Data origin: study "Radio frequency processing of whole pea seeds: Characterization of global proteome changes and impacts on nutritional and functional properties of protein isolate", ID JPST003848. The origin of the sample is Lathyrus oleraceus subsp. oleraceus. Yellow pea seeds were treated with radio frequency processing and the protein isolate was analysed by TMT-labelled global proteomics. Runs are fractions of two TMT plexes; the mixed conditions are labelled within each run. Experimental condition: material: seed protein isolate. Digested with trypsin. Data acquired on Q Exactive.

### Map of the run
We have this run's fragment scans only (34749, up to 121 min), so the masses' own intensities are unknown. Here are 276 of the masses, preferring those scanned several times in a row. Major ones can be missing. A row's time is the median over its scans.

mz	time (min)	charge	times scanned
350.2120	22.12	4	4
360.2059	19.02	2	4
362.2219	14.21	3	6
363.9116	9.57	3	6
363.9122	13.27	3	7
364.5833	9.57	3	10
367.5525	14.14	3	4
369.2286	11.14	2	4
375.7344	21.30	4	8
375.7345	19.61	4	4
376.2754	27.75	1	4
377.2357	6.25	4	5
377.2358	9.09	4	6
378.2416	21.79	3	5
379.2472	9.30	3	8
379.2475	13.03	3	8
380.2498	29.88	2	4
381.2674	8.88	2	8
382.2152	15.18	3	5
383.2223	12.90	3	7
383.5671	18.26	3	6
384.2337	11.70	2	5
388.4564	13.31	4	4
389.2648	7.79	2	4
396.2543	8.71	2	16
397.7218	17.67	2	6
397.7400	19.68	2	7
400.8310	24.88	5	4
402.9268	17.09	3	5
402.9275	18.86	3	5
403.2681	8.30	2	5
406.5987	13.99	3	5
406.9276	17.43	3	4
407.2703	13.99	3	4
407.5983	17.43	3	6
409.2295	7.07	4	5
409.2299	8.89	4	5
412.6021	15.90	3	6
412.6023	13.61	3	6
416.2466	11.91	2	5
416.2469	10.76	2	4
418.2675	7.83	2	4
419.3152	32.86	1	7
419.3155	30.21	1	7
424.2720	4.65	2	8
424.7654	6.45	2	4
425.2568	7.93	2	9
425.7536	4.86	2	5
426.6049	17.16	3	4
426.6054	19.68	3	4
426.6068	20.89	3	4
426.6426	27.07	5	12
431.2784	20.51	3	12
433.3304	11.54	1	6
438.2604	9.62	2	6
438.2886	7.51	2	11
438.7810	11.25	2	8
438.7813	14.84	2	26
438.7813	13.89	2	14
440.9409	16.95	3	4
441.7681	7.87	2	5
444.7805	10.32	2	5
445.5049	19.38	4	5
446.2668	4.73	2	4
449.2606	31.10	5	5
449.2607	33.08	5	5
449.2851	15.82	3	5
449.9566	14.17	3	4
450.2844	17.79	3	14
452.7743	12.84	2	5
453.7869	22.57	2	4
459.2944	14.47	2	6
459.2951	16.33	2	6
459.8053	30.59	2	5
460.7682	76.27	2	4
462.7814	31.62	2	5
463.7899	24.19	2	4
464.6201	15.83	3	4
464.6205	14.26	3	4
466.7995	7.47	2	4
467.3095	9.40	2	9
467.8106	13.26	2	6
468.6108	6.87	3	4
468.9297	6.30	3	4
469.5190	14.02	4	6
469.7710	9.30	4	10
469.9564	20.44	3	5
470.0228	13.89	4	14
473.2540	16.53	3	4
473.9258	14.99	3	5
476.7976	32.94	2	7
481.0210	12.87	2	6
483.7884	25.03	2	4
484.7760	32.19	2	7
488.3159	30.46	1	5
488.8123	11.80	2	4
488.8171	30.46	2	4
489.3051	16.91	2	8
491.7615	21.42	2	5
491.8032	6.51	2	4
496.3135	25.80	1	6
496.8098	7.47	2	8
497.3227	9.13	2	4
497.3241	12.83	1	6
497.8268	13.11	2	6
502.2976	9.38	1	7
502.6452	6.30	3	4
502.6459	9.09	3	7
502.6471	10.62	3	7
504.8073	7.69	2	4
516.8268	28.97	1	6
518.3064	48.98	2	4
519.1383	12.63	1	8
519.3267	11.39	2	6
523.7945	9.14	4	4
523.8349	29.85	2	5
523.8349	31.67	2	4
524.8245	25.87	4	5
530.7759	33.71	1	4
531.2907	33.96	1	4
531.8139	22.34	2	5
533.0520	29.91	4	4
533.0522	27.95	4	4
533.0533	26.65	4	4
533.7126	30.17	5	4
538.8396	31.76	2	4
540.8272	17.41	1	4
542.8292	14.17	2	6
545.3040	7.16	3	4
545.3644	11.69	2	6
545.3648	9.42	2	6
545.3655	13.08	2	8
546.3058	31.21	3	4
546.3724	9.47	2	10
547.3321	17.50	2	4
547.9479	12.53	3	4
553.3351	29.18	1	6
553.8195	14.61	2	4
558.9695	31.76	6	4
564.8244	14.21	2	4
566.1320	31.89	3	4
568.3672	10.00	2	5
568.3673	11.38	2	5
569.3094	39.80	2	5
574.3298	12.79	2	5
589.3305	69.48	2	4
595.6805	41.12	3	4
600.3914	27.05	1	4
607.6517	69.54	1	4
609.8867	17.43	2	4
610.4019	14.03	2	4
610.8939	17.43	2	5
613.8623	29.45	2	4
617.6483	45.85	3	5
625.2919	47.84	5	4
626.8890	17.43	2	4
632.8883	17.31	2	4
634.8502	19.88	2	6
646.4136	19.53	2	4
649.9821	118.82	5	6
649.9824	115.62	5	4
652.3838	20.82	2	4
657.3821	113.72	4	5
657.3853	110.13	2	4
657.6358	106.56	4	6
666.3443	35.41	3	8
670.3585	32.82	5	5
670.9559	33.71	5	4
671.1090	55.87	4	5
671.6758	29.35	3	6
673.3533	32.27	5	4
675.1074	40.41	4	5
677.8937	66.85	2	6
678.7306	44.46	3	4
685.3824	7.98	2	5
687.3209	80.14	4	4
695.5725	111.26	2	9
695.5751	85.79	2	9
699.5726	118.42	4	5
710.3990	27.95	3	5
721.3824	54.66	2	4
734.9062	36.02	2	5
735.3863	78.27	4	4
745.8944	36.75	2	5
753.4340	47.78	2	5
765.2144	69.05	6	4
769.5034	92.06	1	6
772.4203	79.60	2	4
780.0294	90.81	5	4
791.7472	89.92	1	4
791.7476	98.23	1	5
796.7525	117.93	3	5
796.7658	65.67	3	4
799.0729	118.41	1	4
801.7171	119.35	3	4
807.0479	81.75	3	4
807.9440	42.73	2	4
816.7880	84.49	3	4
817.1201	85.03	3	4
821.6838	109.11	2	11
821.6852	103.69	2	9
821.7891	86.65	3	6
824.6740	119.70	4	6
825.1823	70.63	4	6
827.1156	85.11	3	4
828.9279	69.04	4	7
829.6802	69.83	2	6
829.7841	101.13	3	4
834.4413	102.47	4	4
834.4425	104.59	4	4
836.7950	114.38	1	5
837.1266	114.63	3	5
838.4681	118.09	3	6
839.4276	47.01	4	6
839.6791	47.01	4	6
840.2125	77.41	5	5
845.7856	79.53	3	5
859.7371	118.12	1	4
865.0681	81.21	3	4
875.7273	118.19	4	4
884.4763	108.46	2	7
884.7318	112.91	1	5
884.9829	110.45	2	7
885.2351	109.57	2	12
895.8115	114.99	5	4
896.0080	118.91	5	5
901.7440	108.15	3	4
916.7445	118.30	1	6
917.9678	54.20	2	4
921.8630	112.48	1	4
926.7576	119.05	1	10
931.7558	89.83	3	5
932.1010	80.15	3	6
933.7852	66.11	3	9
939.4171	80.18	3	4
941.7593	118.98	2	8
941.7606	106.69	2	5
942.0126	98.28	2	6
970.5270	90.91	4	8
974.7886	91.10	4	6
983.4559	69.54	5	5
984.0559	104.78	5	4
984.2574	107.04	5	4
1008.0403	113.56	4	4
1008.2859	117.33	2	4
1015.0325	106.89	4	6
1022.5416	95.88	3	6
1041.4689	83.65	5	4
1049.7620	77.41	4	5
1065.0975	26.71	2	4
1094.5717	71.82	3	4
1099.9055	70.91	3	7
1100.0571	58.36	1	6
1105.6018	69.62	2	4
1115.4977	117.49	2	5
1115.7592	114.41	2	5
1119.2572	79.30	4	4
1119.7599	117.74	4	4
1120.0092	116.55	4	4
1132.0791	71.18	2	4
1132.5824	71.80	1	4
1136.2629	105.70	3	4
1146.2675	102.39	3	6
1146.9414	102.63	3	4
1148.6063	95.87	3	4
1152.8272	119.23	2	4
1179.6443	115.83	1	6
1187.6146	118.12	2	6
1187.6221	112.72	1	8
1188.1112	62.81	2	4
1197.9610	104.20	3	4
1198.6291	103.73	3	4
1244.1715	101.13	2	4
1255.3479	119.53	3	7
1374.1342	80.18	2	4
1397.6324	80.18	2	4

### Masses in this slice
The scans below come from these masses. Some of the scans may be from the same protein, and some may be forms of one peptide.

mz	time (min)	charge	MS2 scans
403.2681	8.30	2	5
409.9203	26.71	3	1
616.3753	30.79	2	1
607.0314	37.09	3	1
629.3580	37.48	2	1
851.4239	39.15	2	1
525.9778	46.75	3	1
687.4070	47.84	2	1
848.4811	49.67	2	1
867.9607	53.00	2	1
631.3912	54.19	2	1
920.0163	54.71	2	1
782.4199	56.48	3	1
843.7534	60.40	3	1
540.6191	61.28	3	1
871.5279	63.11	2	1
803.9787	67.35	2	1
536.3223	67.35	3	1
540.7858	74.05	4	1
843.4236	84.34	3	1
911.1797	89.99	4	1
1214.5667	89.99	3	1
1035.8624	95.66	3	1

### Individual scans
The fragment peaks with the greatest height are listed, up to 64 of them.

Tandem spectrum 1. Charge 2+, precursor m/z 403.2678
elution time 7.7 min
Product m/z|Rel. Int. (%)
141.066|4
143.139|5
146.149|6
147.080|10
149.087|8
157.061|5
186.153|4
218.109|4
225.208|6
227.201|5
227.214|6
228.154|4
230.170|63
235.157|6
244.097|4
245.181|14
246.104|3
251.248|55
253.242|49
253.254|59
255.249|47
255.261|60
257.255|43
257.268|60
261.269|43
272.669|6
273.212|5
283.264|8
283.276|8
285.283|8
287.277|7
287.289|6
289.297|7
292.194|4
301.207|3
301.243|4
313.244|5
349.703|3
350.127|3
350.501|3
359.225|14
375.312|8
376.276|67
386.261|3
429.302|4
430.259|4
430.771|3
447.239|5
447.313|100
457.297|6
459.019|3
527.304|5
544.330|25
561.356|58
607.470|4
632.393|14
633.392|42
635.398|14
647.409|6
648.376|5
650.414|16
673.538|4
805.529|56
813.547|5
Ion assignments: no assignments
Peptide call: unidentified

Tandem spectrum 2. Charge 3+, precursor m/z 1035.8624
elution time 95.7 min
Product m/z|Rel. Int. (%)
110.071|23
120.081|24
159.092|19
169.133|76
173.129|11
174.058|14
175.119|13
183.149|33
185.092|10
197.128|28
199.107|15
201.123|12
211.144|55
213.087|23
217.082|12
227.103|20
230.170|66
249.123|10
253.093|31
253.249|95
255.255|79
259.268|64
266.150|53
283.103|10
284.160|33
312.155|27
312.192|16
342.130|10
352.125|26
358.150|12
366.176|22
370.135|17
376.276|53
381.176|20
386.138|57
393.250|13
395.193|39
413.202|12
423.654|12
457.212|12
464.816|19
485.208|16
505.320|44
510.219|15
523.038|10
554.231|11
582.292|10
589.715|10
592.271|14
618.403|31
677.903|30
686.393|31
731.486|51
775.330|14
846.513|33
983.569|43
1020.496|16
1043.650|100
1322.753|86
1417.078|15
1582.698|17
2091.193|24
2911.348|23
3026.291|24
Ion assignments: 1322.75 -> y9 | 230.17 -> intact tag | 386.14 -> b3 | 376.28 -> y1 | 266.15 -> int. PVS-H2O | 731.49 -> y4 | 505.32 -> y2 | 983.57 -> y6 | 284.16 -> int. PVS | 846.51 -> y5 | 618.40 -> y3 | 312.16 -> int. DPV | 110.07 -> imm(H) | 366.18 -> int. IHD | 159.09 -> imm(W) | 485.21 -> b4 | 312.19 -> int. TPL | 592.27 -> int. PEIHD | 174.06 -> b1 | 413.20 -> int. PVSE | 457.21 -> a4 | 358.15 -> int. WGN | 554.23 -> b5-H2O | 342.13 -> int. DPE
Peptide call: [+42.0106]-MDPVSEWGNTPLVTVDPEIHDLIEK[+229.1629]
Reliability: 0.90

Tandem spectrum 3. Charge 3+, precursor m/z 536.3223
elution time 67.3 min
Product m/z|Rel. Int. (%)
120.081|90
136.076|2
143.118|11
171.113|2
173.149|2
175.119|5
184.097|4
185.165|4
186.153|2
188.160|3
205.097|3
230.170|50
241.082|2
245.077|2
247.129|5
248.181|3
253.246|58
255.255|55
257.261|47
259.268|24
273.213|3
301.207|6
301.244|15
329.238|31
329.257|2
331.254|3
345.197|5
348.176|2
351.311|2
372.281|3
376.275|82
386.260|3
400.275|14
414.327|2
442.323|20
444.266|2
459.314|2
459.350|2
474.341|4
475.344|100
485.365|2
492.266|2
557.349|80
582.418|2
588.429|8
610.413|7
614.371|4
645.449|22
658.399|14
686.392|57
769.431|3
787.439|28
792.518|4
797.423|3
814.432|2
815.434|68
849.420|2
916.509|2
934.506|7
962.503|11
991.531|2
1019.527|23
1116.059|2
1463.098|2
Ion assignments: 475.34 -> y2 | 120.08 -> imm(F) | 376.28 -> y1 | 557.35 -> b3 | 815.43 -> b5 | 686.39 -> b4 | 230.17 -> intact tag | 329.24 -> b1 | 787.44 -> a5 | 1019.53 -> b7 | 645.45 -> y4 | 442.32 -> b2 | 301.24 -> a1 | 658.40 -> a4 | 143.12 -> int. GI-CO | 962.50 -> b6 | 588.43 -> y3 | 934.51 -> a6 | 792.52 -> y5 | 797.42 -> b5-H2O | 205.10 -> int. FG | 171.11 -> int. GI | 245.08 -> int. DE | 414.33 -> a2 | 991.53 -> a7
Peptide call: [+229.1629]-VLDEEFGIVK[+229.1629]
Reliability: 0.99

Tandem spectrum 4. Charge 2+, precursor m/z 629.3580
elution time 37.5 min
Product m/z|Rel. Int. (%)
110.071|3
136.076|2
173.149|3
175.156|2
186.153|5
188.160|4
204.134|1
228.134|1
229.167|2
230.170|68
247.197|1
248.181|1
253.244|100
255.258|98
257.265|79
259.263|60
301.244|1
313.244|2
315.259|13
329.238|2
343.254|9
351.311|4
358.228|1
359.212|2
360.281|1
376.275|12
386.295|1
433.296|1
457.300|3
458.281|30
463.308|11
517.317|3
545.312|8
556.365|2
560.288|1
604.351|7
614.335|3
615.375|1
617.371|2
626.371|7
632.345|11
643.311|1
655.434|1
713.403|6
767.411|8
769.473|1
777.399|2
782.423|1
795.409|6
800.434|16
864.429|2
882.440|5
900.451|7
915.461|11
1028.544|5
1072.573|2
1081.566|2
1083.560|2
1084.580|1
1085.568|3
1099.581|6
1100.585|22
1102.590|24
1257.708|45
Ion assignments: 230.17 -> intact tag | 1257.71 -> parent | 458.28 -> b2 | 800.43 -> y5 | 315.26 -> a1 | 376.28 -> y1 | 463.31 -> y2 | 632.35 -> b4 | 915.46 -> y6 | 343.25 -> b1 | 545.31 -> b3 | 767.41 -> a5 | 604.35 -> a4 | 626.37 -> y3 | 795.41 -> b5 | 713.40 -> y4 | 882.44 -> b6 | 614.34 -> b4-H2O | 517.32 -> a3 | 777.40 -> b5-H2O | 136.08 -> imm(Y) | 864.43 -> b6-H2O | 782.42 -> y5-H2O
Peptide call: [+229.1629]-LDSSYSK[+229.1629]
Reliability: 0.99

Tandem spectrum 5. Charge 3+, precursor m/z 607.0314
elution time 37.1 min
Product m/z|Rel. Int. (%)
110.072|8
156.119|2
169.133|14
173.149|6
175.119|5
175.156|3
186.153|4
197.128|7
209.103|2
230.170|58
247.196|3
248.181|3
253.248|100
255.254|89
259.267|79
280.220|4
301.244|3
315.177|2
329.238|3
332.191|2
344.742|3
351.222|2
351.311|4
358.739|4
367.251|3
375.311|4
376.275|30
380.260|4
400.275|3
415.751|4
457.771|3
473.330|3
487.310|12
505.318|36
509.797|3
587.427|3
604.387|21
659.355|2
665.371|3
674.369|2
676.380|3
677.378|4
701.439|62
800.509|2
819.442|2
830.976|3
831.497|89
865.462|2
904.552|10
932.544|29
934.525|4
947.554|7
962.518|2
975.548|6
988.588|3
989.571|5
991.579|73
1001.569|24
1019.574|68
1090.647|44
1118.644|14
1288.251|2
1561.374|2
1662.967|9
Ion assignments: 831.50 -> b3 | 991.58 -> a5 | 1019.57 -> b5 | 701.44 -> y4 | 230.17 -> intact tag | 1090.65 -> a6 | 505.32 -> y2 | 376.28 -> y1 | 932.54 -> b4 | 1001.57 -> b5-H2O | 604.39 -> y3 | 1118.64 -> b6 | 487.31 -> y2-H2O | 904.55 -> a4 | 358.74 -> b2++ | 587.43 -> b1 | 457.77 -> b4-H2O++ | 988.59 -> y7 | 351.22 -> y4++ | 800.51 -> y5
Peptide call: [+229.1629]-K[+229.1629]EDTSVPVEK[+229.1629]
Reliability: 0.99

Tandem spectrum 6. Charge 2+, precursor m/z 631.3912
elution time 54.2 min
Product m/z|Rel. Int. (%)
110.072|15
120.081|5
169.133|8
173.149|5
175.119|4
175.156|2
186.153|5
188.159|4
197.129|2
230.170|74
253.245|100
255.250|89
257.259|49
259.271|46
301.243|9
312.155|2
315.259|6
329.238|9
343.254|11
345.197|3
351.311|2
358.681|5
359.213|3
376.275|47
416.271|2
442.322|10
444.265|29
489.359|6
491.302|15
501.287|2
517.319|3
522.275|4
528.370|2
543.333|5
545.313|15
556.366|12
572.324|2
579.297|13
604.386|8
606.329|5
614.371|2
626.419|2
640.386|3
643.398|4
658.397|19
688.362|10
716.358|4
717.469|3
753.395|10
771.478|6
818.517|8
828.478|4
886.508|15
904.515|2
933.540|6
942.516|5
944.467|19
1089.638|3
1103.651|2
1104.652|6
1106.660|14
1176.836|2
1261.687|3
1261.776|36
Ion assignments: 230.17 -> intact tag | 376.28 -> y1 | 1261.78 -> parent | 444.27 -> b2 | 658.40 -> b4 | 491.30 -> y2 | 545.31 -> b3 | 886.51 -> b6 | 301.24 -> a1 | 329.24 -> b1 | 818.52 -> y5 | 604.39 -> y3 | 933.54 -> y6 | 771.48 -> b5 | 640.39 -> b4-H2O | 717.47 -> y4 | 517.32 -> a3 | 416.27 -> a2
Peptide call: [+229.1629]-VDTLIDK[+229.1629]
Reliability: 0.99

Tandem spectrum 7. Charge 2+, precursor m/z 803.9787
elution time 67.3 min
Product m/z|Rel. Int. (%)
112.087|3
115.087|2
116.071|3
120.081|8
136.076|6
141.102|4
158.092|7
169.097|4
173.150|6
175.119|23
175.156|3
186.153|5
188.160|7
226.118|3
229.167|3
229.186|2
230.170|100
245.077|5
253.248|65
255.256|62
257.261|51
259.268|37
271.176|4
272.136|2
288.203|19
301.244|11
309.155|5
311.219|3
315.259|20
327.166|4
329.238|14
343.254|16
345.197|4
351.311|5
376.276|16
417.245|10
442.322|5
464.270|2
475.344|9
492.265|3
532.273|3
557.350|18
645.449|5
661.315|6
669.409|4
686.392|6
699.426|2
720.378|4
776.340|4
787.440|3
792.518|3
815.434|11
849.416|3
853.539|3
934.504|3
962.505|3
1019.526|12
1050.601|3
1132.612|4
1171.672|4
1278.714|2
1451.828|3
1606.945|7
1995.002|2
The same neutral mass as scan 3, at another charge and at about the same time. Recurring here: that scan's b4, b5, b6, b7, y1, y2, y4 and y5.
Ion assignments: 230.17 -> intact tag | 557.35 -> b3 | 376.28 -> y1 | 329.24 -> b1 | 1019.53 -> b7 | 301.24 -> a1 | 815.43 -> b5 | 475.34 -> y2 | 120.08 -> imm(F) | 1606.95 -> parent | 686.39 -> b4 | 645.45 -> y4 | 442.32 -> b2 | 1132.61 -> b8 | 792.52 -> y5 | 787.44 -> a5 | 1050.60 -> y7 | 962.51 -> b6 | 934.50 -> a6 | 1278.71 -> y9
Peptide call: [+229.1629]-VLDEEFGIVK[+229.1629]
Reliability: 0.99

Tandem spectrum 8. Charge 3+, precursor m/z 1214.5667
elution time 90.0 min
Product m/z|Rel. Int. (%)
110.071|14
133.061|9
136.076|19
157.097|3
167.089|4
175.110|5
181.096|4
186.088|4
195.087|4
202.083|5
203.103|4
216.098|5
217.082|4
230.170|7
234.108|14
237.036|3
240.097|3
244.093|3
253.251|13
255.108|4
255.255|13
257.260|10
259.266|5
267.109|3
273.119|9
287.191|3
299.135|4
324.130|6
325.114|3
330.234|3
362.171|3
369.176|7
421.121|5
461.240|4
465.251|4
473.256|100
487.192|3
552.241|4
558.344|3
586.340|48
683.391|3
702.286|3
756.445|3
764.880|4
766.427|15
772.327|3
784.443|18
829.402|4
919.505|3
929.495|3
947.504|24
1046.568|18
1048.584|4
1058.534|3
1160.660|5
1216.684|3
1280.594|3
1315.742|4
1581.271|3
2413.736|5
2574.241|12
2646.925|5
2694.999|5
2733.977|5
Ion assignments: 473.26 -> b3 | 586.34 -> b4 | 947.50 -> b7 | 136.08 -> imm(Y) | 1046.57 -> b8 | 784.44 -> b6 | 766.43 -> b6-H2O | 110.07 -> imm(H) | 234.11 -> y2 | 133.06 -> y1 | 273.12 -> int. SNA | 230.17 -> intact tag | 324.13 -> int. GHE | 202.08 -> int. SN | 216.10 -> y2-H2O | 175.11 -> int. TT-CO | 461.24 -> int. PTYV | 203.10 -> int. TT | 255.11 -> int. SNA-H2O | 217.08 -> y2-NH3 | 186.09 -> int. NA | 1315.74 -> b11 | 195.09 -> int. GH | 244.09 -> int. NE | 558.34 -> a4 | 919.51 -> a7 | 487.19 -> int. YGHE | 362.17 -> int. PTY | 929.50 -> b7-H2O | 287.19 -> b1 | 756.45 -> a6 | 683.39 -> b5 | 267.11 -> int. HE | 330.23 -> a2 | 1216.68 -> b10 | 237.04 -> int. SC[+45.9877] | 157.10 -> int. GV
Peptide call: [+229.1629]-GADIPTYVIGVNEQDYGHEVADIISNASC[+45.9877]TTN
Reliability: 0.90

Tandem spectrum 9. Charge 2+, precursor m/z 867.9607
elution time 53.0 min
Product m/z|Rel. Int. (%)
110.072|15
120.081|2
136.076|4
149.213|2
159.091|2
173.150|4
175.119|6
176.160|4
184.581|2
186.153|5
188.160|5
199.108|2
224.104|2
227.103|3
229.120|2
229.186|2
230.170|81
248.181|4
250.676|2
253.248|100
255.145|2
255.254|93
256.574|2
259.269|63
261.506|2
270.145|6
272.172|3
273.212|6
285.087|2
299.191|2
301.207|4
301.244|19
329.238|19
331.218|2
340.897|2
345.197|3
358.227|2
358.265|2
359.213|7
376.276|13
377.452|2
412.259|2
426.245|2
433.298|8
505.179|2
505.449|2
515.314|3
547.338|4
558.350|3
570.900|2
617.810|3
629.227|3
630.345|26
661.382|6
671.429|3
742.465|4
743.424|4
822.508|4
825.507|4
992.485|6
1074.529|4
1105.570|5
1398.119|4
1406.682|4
Ion assignments: 230.17 -> intact tag | 630.35 -> b3 | 301.24 -> a1 | 329.24 -> b1 | 376.28 -> y1 | 433.30 -> y2 | 661.38 -> y4 | 992.49 -> y7 | 1105.57 -> y8 | 743.42 -> b4 | 1406.68 -> y10 | 1074.53 -> b7 | 547.34 -> y3 | 515.31 -> b2 | 358.27 -> y1-H2O | 159.09 -> imm(W)
Peptide call: [+229.1629]-VWDISEDNNGK[+229.1629]
Reliability: 0.99

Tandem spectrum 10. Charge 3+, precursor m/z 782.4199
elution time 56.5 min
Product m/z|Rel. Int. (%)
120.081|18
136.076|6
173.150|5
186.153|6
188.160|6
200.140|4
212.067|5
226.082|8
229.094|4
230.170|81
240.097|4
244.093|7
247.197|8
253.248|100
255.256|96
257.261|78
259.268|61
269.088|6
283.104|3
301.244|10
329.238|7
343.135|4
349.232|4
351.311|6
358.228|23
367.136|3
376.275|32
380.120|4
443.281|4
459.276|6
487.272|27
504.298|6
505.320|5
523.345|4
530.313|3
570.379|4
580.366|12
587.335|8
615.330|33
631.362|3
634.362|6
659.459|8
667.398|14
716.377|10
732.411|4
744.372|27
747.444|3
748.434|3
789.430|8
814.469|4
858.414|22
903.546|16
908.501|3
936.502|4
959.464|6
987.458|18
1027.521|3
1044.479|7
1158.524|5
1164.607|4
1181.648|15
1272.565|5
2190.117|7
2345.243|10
Ion assignments: 230.17 -> intact tag | 376.28 -> y1 | 120.08 -> imm(F) | 903.55 -> y5 | 1181.65 -> y7 | 301.24 -> a1 | 2345.24 -> parent | 789.43 -> b6 | 329.24 -> b1 | 634.36 -> y3 | 136.08 -> imm(Y) | 505.32 -> y2 | 1164.61 -> b9 | 936.50 -> b7 | 443.28 -> b2 | 732.41 -> b5 | 747.44 -> y4 | 530.31 -> b3 | 631.36 -> b4 | 908.50 -> a7
Peptide call: [+229.1629]-VNSTTGFIDYDRLEEK[+229.1629]
Reliability: 0.99

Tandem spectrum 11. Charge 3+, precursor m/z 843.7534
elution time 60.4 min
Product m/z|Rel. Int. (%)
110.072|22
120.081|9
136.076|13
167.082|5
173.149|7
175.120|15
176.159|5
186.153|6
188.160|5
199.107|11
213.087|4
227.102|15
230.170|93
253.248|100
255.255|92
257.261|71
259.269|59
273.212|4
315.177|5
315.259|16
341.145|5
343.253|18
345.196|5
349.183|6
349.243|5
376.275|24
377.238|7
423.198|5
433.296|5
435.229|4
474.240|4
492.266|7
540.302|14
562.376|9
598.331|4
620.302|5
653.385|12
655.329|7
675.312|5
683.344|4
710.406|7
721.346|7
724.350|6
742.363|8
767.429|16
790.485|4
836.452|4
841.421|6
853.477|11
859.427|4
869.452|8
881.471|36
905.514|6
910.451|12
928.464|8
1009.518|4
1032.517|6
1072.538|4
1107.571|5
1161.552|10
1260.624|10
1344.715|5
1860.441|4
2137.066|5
Ion assignments: 230.17 -> intact tag | 110.07 -> imm(H) | 175.12 -> y1 | 136.08 -> imm(Y) | 910.45 -> b6-H2O | 120.08 -> imm(F) | 742.36 -> b4 | 928.46 -> b6 | 655.33 -> b3 | 377.24 -> b1 | 721.35 -> y7 | 492.27 -> b2 | 349.18 -> y3 | 724.35 -> b4-H2O | 841.42 -> b5 | 349.24 -> a1 | 620.30 -> y6 | 1072.54 -> y10 | 1009.52 -> b7-H2O
Peptide call: [+229.1629]-FDYSVSVAGDSVTLHTGVDSSR isolated at M+1
Reliability: 0.99

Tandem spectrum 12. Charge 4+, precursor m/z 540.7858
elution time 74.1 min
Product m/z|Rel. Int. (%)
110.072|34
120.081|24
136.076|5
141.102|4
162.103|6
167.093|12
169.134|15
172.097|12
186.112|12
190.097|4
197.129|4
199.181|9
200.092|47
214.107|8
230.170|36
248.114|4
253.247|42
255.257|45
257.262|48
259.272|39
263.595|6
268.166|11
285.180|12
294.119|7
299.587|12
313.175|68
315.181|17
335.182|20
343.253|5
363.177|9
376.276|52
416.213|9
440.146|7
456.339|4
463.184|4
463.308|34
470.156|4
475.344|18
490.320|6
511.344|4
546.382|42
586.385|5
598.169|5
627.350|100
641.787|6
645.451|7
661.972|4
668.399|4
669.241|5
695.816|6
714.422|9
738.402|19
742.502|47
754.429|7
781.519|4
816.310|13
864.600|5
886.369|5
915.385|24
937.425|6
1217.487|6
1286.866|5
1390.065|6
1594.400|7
Ion assignments: no assignments
Peptide call: not identified

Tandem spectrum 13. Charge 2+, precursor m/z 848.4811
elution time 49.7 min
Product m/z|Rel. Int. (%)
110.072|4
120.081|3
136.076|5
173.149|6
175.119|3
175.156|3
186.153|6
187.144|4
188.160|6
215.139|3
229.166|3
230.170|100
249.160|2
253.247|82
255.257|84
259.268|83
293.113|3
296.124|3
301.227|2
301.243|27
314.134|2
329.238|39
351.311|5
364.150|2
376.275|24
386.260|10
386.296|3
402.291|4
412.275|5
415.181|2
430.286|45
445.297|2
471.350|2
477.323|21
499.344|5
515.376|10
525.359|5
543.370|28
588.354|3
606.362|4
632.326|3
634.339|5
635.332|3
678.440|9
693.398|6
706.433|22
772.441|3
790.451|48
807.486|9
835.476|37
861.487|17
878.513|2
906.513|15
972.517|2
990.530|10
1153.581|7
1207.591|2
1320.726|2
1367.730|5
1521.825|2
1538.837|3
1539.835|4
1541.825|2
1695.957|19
Ion assignments: 230.17 -> intact tag | 790.45 -> y5 | 430.29 -> b2 | 329.24 -> b1 | 835.48 -> b5 | 543.37 -> b3 | 301.24 -> a1 | 376.28 -> y1 | 706.43 -> b4 | 477.32 -> y2 | 1695.96 -> parent | 861.49 -> y6 | 906.51 -> b6 | 515.38 -> a3 | 990.53 -> y7 | 678.44 -> a4 | 807.49 -> a5 | 693.40 -> y4 | 525.36 -> b3-H2O | 136.08 -> imm(Y) | 1367.73 -> y10 | 412.28 -> b2-H2O | 402.29 -> a2 | 606.36 -> y3 | 187.14 -> int. TL-CO | 293.11 -> int. YE | 772.44 -> y5-H2O | 296.12 -> int. PSE-H2O | 215.14 -> int. TL | 588.35 -> y3-H2O | 364.15 -> int. YEA | 972.52 -> y7-H2O | 878.51 -> a6 | 415.18 -> int. PSET | 314.13 -> int. PSE
Peptide call: [+229.1629]-VTLYEAPSETK[+229.1629]
Reliability: 0.99

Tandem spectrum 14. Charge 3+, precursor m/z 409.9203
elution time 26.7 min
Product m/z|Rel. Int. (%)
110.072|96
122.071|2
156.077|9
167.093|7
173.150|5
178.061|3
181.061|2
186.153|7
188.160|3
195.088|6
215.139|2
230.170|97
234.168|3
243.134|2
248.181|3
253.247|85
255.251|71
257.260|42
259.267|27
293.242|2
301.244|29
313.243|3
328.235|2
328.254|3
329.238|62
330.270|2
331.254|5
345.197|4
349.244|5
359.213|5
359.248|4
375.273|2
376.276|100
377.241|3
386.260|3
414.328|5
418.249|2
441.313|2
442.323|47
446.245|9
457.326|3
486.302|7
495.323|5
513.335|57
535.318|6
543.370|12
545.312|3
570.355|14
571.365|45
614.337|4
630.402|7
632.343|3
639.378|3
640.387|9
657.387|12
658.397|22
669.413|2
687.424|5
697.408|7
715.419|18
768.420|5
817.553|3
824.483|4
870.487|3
Ion assignments: 376.28 -> y1 | 230.17 -> intact tag | 110.07 -> imm(H) | 329.24 -> b1 | 513.34 -> y2 | 442.32 -> b2 | 571.37 -> b3 | 301.24 -> a1 | 658.40 -> b4 | 715.42 -> b5 | 570.36 -> y3 | 657.39 -> y4 | 543.37 -> a3 | 640.39 -> b4-H2O | 630.40 -> a4 | 697.41 -> b5-H2O | 167.09 -> int. GH-CO | 195.09 -> int. GH | 495.32 -> y2-H2O | 414.33 -> a2 | 687.42 -> a5 | 768.42 -> y5-H2O | 359.25 -> y1-NH3 | 639.38 -> y4-H2O | 215.14 -> int. LE-CO | 243.13 -> int. LE
Peptide call: [+229.1629]-VLESGHK[+229.1629]
Reliability: 0.99

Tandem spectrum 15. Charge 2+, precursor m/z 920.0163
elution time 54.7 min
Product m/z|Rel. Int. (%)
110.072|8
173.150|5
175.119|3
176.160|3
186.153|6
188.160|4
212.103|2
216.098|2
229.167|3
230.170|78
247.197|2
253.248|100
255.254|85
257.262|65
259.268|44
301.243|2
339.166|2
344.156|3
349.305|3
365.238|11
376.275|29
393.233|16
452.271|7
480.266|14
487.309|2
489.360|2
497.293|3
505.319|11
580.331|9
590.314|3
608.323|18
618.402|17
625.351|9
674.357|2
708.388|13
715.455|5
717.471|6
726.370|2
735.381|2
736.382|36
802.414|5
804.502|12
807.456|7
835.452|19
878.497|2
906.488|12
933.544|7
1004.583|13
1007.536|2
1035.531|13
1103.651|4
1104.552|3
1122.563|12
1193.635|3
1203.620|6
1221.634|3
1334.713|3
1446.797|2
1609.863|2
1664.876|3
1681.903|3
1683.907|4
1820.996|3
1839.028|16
Ion assignments: 230.17 -> intact tag | 736.38 -> b4 | 376.28 -> y1 | 835.45 -> b5 | 608.32 -> b3 | 618.40 -> y3 | 393.23 -> b1 | 1839.03 -> parent | 480.27 -> b2 | 708.39 -> a4 | 1004.58 -> y7 | 1035.53 -> b7 | 906.49 -> b6 | 1122.56 -> b8 | 804.50 -> y5 | 365.24 -> a1 | 505.32 -> y2 | 580.33 -> a3 | 807.46 -> a5 | 933.54 -> y6 | 452.27 -> a2 | 717.47 -> y4 | 1203.62 -> b9-H2O | 1103.65 -> y8 | 590.31 -> b3-H2O | 1193.64 -> a9 | 344.16 -> int. SQQ | 1221.63 -> b9 | 1104.55 -> b8-H2O | 1334.71 -> b10 | 1446.80 -> y11 | 487.31 -> y2-H2O | 878.50 -> a6 | 1007.54 -> a7
Peptide call: [+229.1629]-YSQQVAESVLEK[+229.1629]
Reliability: 0.99

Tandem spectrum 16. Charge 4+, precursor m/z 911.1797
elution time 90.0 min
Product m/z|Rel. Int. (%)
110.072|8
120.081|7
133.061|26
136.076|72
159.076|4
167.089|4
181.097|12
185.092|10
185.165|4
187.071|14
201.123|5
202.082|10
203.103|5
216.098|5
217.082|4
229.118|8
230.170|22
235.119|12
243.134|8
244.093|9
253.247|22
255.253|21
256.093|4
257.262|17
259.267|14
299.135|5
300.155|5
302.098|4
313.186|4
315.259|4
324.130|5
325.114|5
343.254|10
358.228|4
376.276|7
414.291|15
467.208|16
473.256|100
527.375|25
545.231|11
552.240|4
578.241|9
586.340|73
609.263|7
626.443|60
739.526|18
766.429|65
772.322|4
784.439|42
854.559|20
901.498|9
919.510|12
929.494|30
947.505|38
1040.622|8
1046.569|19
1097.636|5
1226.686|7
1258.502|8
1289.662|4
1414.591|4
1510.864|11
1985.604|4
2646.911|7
The same neutral mass as scan 8, in a different charge state and at about the same time. Shared peaks include that scan's b3, b4, b6, b7, b8 and y1.
Ion assignments: 473.26 -> b3 | 586.34 -> b4 | 136.08 -> imm(Y) | 766.43 -> b6-H2O | 784.44 -> b6 | 947.51 -> b7 | 929.49 -> b7-H2O | 133.06 -> y1 | 230.17 -> intact tag | 1046.57 -> b8 | 187.07 -> int. AD | 919.51 -> a7 | 185.09 -> int. TT-H2O | 202.08 -> int. SN | 244.09 -> int. NE | 110.07 -> imm(H) | 229.12 -> int. DI | 201.12 -> int. IS | 216.10 -> y2-H2O | 300.16 -> int. ADI | 324.13 -> int. GHE | 203.10 -> int. TT | 217.08 -> y2-NH3 | 358.23 -> b2 | 159.08 -> int. AS
Peptide call: [+229.1629]-GADIPTYVIGVNEQDYGHEVADIISNASC[+45.9877]TTN
Reliability: 0.60

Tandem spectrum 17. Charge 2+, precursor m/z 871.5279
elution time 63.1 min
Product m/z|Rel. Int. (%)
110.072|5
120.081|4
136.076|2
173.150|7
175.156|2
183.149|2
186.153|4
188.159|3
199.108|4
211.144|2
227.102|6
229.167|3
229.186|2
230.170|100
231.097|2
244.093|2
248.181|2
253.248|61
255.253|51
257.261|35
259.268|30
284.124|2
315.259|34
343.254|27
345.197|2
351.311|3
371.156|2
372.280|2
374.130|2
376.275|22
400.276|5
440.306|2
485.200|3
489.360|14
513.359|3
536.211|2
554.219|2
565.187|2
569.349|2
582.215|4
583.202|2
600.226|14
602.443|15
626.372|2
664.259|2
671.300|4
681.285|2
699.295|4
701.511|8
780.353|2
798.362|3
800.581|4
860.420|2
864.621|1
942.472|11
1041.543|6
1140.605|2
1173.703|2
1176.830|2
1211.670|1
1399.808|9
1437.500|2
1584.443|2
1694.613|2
Ion assignments: 230.17 -> intact tag | 315.26 -> a1 | 343.25 -> b1 | 376.28 -> y1 | 602.44 -> y3 | 489.36 -> y2 | 600.23 -> int. PEGSND | 942.47 -> b7 | 1399.81 -> y11 | 701.51 -> y4 | 1041.54 -> b8 | 800.58 -> y5 | 485.20 -> int. PEGSN | 1173.70 -> y9 | 569.35 -> b3 | 284.12 -> int. PEG | 1140.61 -> b9 | 374.13 -> int. GSND | 371.16 -> int. PEGS | 626.37 -> b4 | 440.31 -> b2
Peptide call: [+229.1629]-IPEGSNDVVLLK[+229.1629]
Reliability: 0.99

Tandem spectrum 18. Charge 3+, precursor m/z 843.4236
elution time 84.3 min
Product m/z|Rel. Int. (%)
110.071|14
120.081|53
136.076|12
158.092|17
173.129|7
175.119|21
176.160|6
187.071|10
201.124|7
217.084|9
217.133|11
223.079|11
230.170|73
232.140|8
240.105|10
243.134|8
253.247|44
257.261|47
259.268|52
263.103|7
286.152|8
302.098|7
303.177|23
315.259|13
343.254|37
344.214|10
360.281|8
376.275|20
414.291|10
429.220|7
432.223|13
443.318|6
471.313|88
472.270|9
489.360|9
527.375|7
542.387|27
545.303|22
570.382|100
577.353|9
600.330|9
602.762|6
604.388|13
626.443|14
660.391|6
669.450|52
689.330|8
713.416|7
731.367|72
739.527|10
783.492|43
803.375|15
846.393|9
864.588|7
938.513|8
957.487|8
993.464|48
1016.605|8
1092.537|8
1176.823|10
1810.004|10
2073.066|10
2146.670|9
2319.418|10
Ion assignments: no assignments
Peptide call: no reliable match

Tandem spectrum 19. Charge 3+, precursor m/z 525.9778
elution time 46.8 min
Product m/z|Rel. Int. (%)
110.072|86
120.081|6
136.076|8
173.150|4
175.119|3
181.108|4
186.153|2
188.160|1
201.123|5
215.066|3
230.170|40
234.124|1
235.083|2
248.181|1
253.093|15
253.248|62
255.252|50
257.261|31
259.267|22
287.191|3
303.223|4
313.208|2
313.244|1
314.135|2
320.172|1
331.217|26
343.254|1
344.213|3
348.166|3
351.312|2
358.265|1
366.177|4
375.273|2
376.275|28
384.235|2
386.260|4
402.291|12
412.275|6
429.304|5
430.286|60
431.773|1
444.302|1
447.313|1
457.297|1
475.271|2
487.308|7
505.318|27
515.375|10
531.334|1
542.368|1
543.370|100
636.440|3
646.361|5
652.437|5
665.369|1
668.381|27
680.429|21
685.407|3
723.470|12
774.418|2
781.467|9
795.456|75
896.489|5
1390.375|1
Ion assignments: 543.37 -> b3 | 110.07 -> imm(H) | 795.46 -> b5 | 430.29 -> b2 | 230.17 -> intact tag | 376.28 -> y1 | 668.38 -> y3 | 505.32 -> y2 | 331.22 -> b1 | 680.43 -> b4 | 253.09 -> int. HD | 402.29 -> a2 | 515.38 -> a3 | 781.47 -> y4 | 136.08 -> imm(Y) | 487.31 -> y2-H2O | 412.28 -> b2-H2O | 652.44 -> a4 | 896.49 -> y5 | 366.18 -> int. LHD | 303.22 -> a1 | 358.27 -> y1-H2O
Peptide call: [+229.1629]-TVLHDLYEK[+229.1629]
Reliability: 0.99

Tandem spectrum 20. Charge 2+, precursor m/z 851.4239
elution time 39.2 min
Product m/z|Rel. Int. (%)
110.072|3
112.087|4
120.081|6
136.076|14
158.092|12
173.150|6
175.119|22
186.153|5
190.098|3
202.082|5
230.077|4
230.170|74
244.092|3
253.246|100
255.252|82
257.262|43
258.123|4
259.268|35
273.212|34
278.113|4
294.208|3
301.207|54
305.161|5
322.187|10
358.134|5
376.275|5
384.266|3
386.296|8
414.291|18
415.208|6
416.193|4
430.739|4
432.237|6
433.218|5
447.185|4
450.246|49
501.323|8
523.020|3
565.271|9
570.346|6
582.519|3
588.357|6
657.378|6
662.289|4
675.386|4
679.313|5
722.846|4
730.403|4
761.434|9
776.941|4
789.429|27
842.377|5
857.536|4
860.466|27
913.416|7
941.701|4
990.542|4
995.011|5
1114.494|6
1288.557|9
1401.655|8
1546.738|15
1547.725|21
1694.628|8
Ion assignments: 230.17 -> intact tag | 301.21 -> b1 | 450.25 -> y3 | 273.21 -> a1 | 789.43 -> b6 | 860.47 -> b7 | 175.12 -> y1 | 414.29 -> b2 | 136.08 -> imm(Y) | 158.09 -> y1-NH3 | 322.19 -> y2 | 1288.56 -> y11 | 761.43 -> a6 | 565.27 -> y4 | 386.30 -> a2 | 501.32 -> b3 | 913.42 -> y7 | 120.08 -> imm(F) | 657.38 -> b5-H2O | 570.35 -> b4-H2O | 588.36 -> b4 | 1114.49 -> y9 | 432.24 -> y3-H2O | 305.16 -> y2-NH3 | 358.13 -> int. NDQ | 202.08 -> int. SN | 842.38 -> y6 | 433.22 -> y3-NH3 | 679.31 -> y5 | 675.39 -> b5 | 278.11 -> int. YN | 230.08 -> int. ND | 662.29 -> y5-NH3 | 112.09 -> imm(R-NH3) | 244.09 -> int. DQ
Peptide call: [+229.1629]-AISSSNAYNDQFR
Reliability: 0.99

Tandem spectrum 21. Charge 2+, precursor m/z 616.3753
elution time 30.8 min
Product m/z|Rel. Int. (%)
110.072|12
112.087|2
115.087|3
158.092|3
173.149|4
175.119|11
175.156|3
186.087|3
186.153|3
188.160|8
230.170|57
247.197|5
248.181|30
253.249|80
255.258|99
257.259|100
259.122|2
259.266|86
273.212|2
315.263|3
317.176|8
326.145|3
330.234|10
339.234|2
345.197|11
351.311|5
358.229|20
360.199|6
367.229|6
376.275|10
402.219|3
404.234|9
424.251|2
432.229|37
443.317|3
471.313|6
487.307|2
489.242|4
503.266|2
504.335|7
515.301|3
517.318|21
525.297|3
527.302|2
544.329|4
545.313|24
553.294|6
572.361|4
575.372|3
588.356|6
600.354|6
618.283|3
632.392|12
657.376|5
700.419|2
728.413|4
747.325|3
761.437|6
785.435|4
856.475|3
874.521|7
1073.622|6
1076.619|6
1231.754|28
Ion assignments: 230.17 -> intact tag | 358.23 -> b1 | 632.39 -> y5 | 330.23 -> a1 | 376.28 -> y1 | 504.34 -> y3 | 874.52 -> y7 | 600.35 -> b3 | 471.31 -> b2 | 761.44 -> y6 | 657.38 -> b4 | 728.41 -> b5 | 785.44 -> b6 | 572.36 -> a3 | 443.32 -> a2 | 575.37 -> y4 | 856.48 -> b7 | 700.42 -> a5 | 487.31 -> y3-NH3
Peptide call: [+229.1629]-QLEGAGAK[+229.1629]
Reliability: 0.90

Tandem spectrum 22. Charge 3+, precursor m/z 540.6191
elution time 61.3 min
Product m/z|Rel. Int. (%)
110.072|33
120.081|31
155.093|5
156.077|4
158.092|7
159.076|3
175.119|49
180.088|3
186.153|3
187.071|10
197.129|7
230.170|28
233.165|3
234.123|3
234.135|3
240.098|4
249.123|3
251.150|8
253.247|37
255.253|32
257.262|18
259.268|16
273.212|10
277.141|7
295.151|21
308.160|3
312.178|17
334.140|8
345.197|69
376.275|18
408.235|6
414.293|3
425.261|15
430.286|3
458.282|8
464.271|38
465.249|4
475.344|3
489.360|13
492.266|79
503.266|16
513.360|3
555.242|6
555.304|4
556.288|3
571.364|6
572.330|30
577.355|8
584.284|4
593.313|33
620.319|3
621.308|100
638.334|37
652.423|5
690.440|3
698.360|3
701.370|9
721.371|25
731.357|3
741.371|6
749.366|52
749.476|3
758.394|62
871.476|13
Ion assignments: 621.31 -> b3 | 492.27 -> b2 | 345.20 -> b1 | 758.39 -> y6 | 749.37 -> b4 | 175.12 -> y1 | 464.27 -> a2 | 110.07 -> imm(H) | 593.31 -> a3 | 120.08 -> imm(F) | 572.33 -> y4 | 230.17 -> intact tag | 721.37 -> a4 | 295.15 -> y2-NH3 | 312.18 -> y2 | 425.26 -> y3 | 871.48 -> y7 | 187.07 -> int. GE | 701.37 -> y5 | 251.15 -> int. LH | 334.14 -> int. GEF | 158.09 -> y1-NH3 | 408.24 -> y3-NH3 | 741.37 -> y6-NH3 | 555.30 -> y4-NH3 | 159.08 -> int. GE-CO | 731.36 -> b4-H2O
Peptide call: [+229.1629]-DFEQIGEFLHR
Reliability: 0.99

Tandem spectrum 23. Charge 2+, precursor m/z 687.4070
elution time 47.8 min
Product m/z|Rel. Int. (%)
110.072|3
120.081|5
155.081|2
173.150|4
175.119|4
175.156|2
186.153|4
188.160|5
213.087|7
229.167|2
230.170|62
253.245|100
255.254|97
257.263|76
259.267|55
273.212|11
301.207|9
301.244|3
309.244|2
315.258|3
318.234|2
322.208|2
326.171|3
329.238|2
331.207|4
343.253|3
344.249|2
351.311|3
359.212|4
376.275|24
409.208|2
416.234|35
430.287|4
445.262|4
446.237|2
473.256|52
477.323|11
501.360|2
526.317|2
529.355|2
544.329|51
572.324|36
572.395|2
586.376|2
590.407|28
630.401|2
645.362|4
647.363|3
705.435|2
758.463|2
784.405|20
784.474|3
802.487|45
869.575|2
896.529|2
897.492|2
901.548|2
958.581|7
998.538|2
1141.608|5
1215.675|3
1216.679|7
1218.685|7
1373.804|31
Ion assignments: 230.17 -> intact tag | 473.26 -> b3 | 544.33 -> a4 | 802.49 -> y5 | 572.32 -> b4 | 416.23 -> b2 | 1373.80 -> parent | 590.41 -> y3 | 376.28 -> y1 | 784.41 -> b6 | 477.32 -> y2 | 273.21 -> a1 | 301.21 -> b1 | 958.58 -> y7 | 445.26 -> a3 | 326.17 -> int. PDL | 784.47 -> y5-H2O | 705.44 -> y4 | 897.49 -> b7 | 998.54 -> b8 | 572.40 -> y3-H2O | 901.55 -> y6
Peptide call: [+229.1629]-ADGVPDLTK[+229.1629]
Reliability: 0.99

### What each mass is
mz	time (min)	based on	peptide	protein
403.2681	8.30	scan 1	unassigned	-
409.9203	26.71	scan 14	[+229.1629]-VLESGHK[+229.1629]	Enoyl reductase (ER) domain-containing protein (A0A9D4XLA9)
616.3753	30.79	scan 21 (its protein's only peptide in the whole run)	[+229.1629]-QLEGAGAK[+229.1629]	60S ribosomal protein L12 (A0A9D5BEX2) (rests on one peptide)
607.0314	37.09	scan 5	[+229.1629]-K[+229.1629]EDTSVPVEK[+229.1629]	Dehydrin (A0A9D5AE83)
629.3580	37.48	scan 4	[+229.1629]-LDSSYSK[+229.1629]	Fasciclin-like arabinogalactan protein 10 (A0A9D4XWT6)
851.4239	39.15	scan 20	[+229.1629]-AISSSNAYNDQFR	Transaldolase (A0A9D5B6T3)
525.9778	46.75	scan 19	[+229.1629]-TVLHDLYEK[+229.1629]	Transaldolase (A0A9D5B6T3)
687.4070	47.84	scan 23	[+229.1629]-ADGVPDLTK[+229.1629]	Fasciclin-like arabinogalactan protein 10 (A0A9D4XWT6)
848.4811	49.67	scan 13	[+229.1629]-VTLYEAPSETK[+229.1629]	Dehydrin (A0A9D5AE83)
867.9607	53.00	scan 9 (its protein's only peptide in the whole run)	[+229.1629]-VWDISEDNNGK[+229.1629]	Actin-interacting protein 1-2 (A0A9D4VGM4) (rests on one peptide)
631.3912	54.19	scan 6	[+229.1629]-VDTLIDK[+229.1629]	Transaldolase (A0A9D5B6T3)
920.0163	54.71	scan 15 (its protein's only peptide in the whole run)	[+229.1629]-YSQQVAESVLEK[+229.1629]	UspA domain-containing protein (A0A9D4WD51) (rests on one peptide)
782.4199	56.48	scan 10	[+229.1629]-VNSTTGFIDYDRLEEK[+229.1629]	Serine hydroxymethyltransferase (A0A9D4WP21)
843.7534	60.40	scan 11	[+229.1629]-FDYSVSVAGDSVTLHTGVDSSR isolated at M+1	Fasciclin-like arabinogalactan protein 10 (A0A9D4XWT6)
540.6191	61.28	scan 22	[+229.1629]-DFEQIGEFLHR	Serine hydroxymethyltransferase (A0A9D4WP21)
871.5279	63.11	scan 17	[+229.1629]-IPEGSNDVVLLK[+229.1629]	Enoyl reductase (ER) domain-containing protein (A0A9D4XLA9)
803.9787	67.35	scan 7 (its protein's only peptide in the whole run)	[+229.1629]-VLDEEFGIVK[+229.1629]	GAPB (rests on one peptide)
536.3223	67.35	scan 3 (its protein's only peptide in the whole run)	[+229.1629]-VLDEEFGIVK[+229.1629]	GAPB (rests on one peptide)
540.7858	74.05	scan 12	unassigned	-
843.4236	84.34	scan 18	unassigned	-
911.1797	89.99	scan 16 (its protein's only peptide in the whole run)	[+229.1629]-GADIPTYVIGVNEQDYGHEVADIISNASC[+45.9877]TTN (uncertain)	GAPB, if the peptide is right (rests on one peptide)
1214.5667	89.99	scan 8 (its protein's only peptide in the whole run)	[+229.1629]-GADIPTYVIGVNEQDYGHEVADIISNASC[+45.9877]TTN	GAPB (rests on one peptide)
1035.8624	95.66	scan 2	[+42.0106]-MDPVSEWGNTPLVTVDPEIHDLIEK[+229.1629]	Serine hydroxymethyltransferase (A0A9D4WP21)

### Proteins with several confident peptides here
- Scans 2, 10 and 22: 3 peptides of Serine hydroxymethyltransferase (KIW84_052968, A0A9D4WP21). These scans cover residues 1-25, 161-176 and 404-414 of its 471 residues.
- Scans 3, 7 and 8: 2 peptides of Glyceraldehyde-3-phosphate dehydrogenase B, chloroplastic (GAPB, P12859). These scans cover residues 211-242 and 250-259 of its 451 residues. Scan 16 may belong here too.
- Scans 4, 11 and 23: 3 peptides of Fasciclin-like arabinogalactan protein 10 (KIW84_033783, A0A9D4XWT6). These scans cover residues 146-152, 232-240 and 282-303 of its 424 residues.
- Scans 5 and 13: 2 peptides of Dehydrin (KIW84_050139, A0A9D5AE83). These scans cover residues 56-66 and 112-121 of its 216 residues.
- Scans 6, 19 and 20: 3 peptides of Transaldolase (KIW84_036279, A0A9D5B6T3). These scans cover residues 80-88, 126-138 and 279-285 of its 452 residues.
- Scans 14 and 17: 2 peptides of Enoyl reductase (ER) domain-containing protein (KIW84_046206, A0A9D4XLA9). These scans cover residues 35-46 and 86-92 of its 344 residues.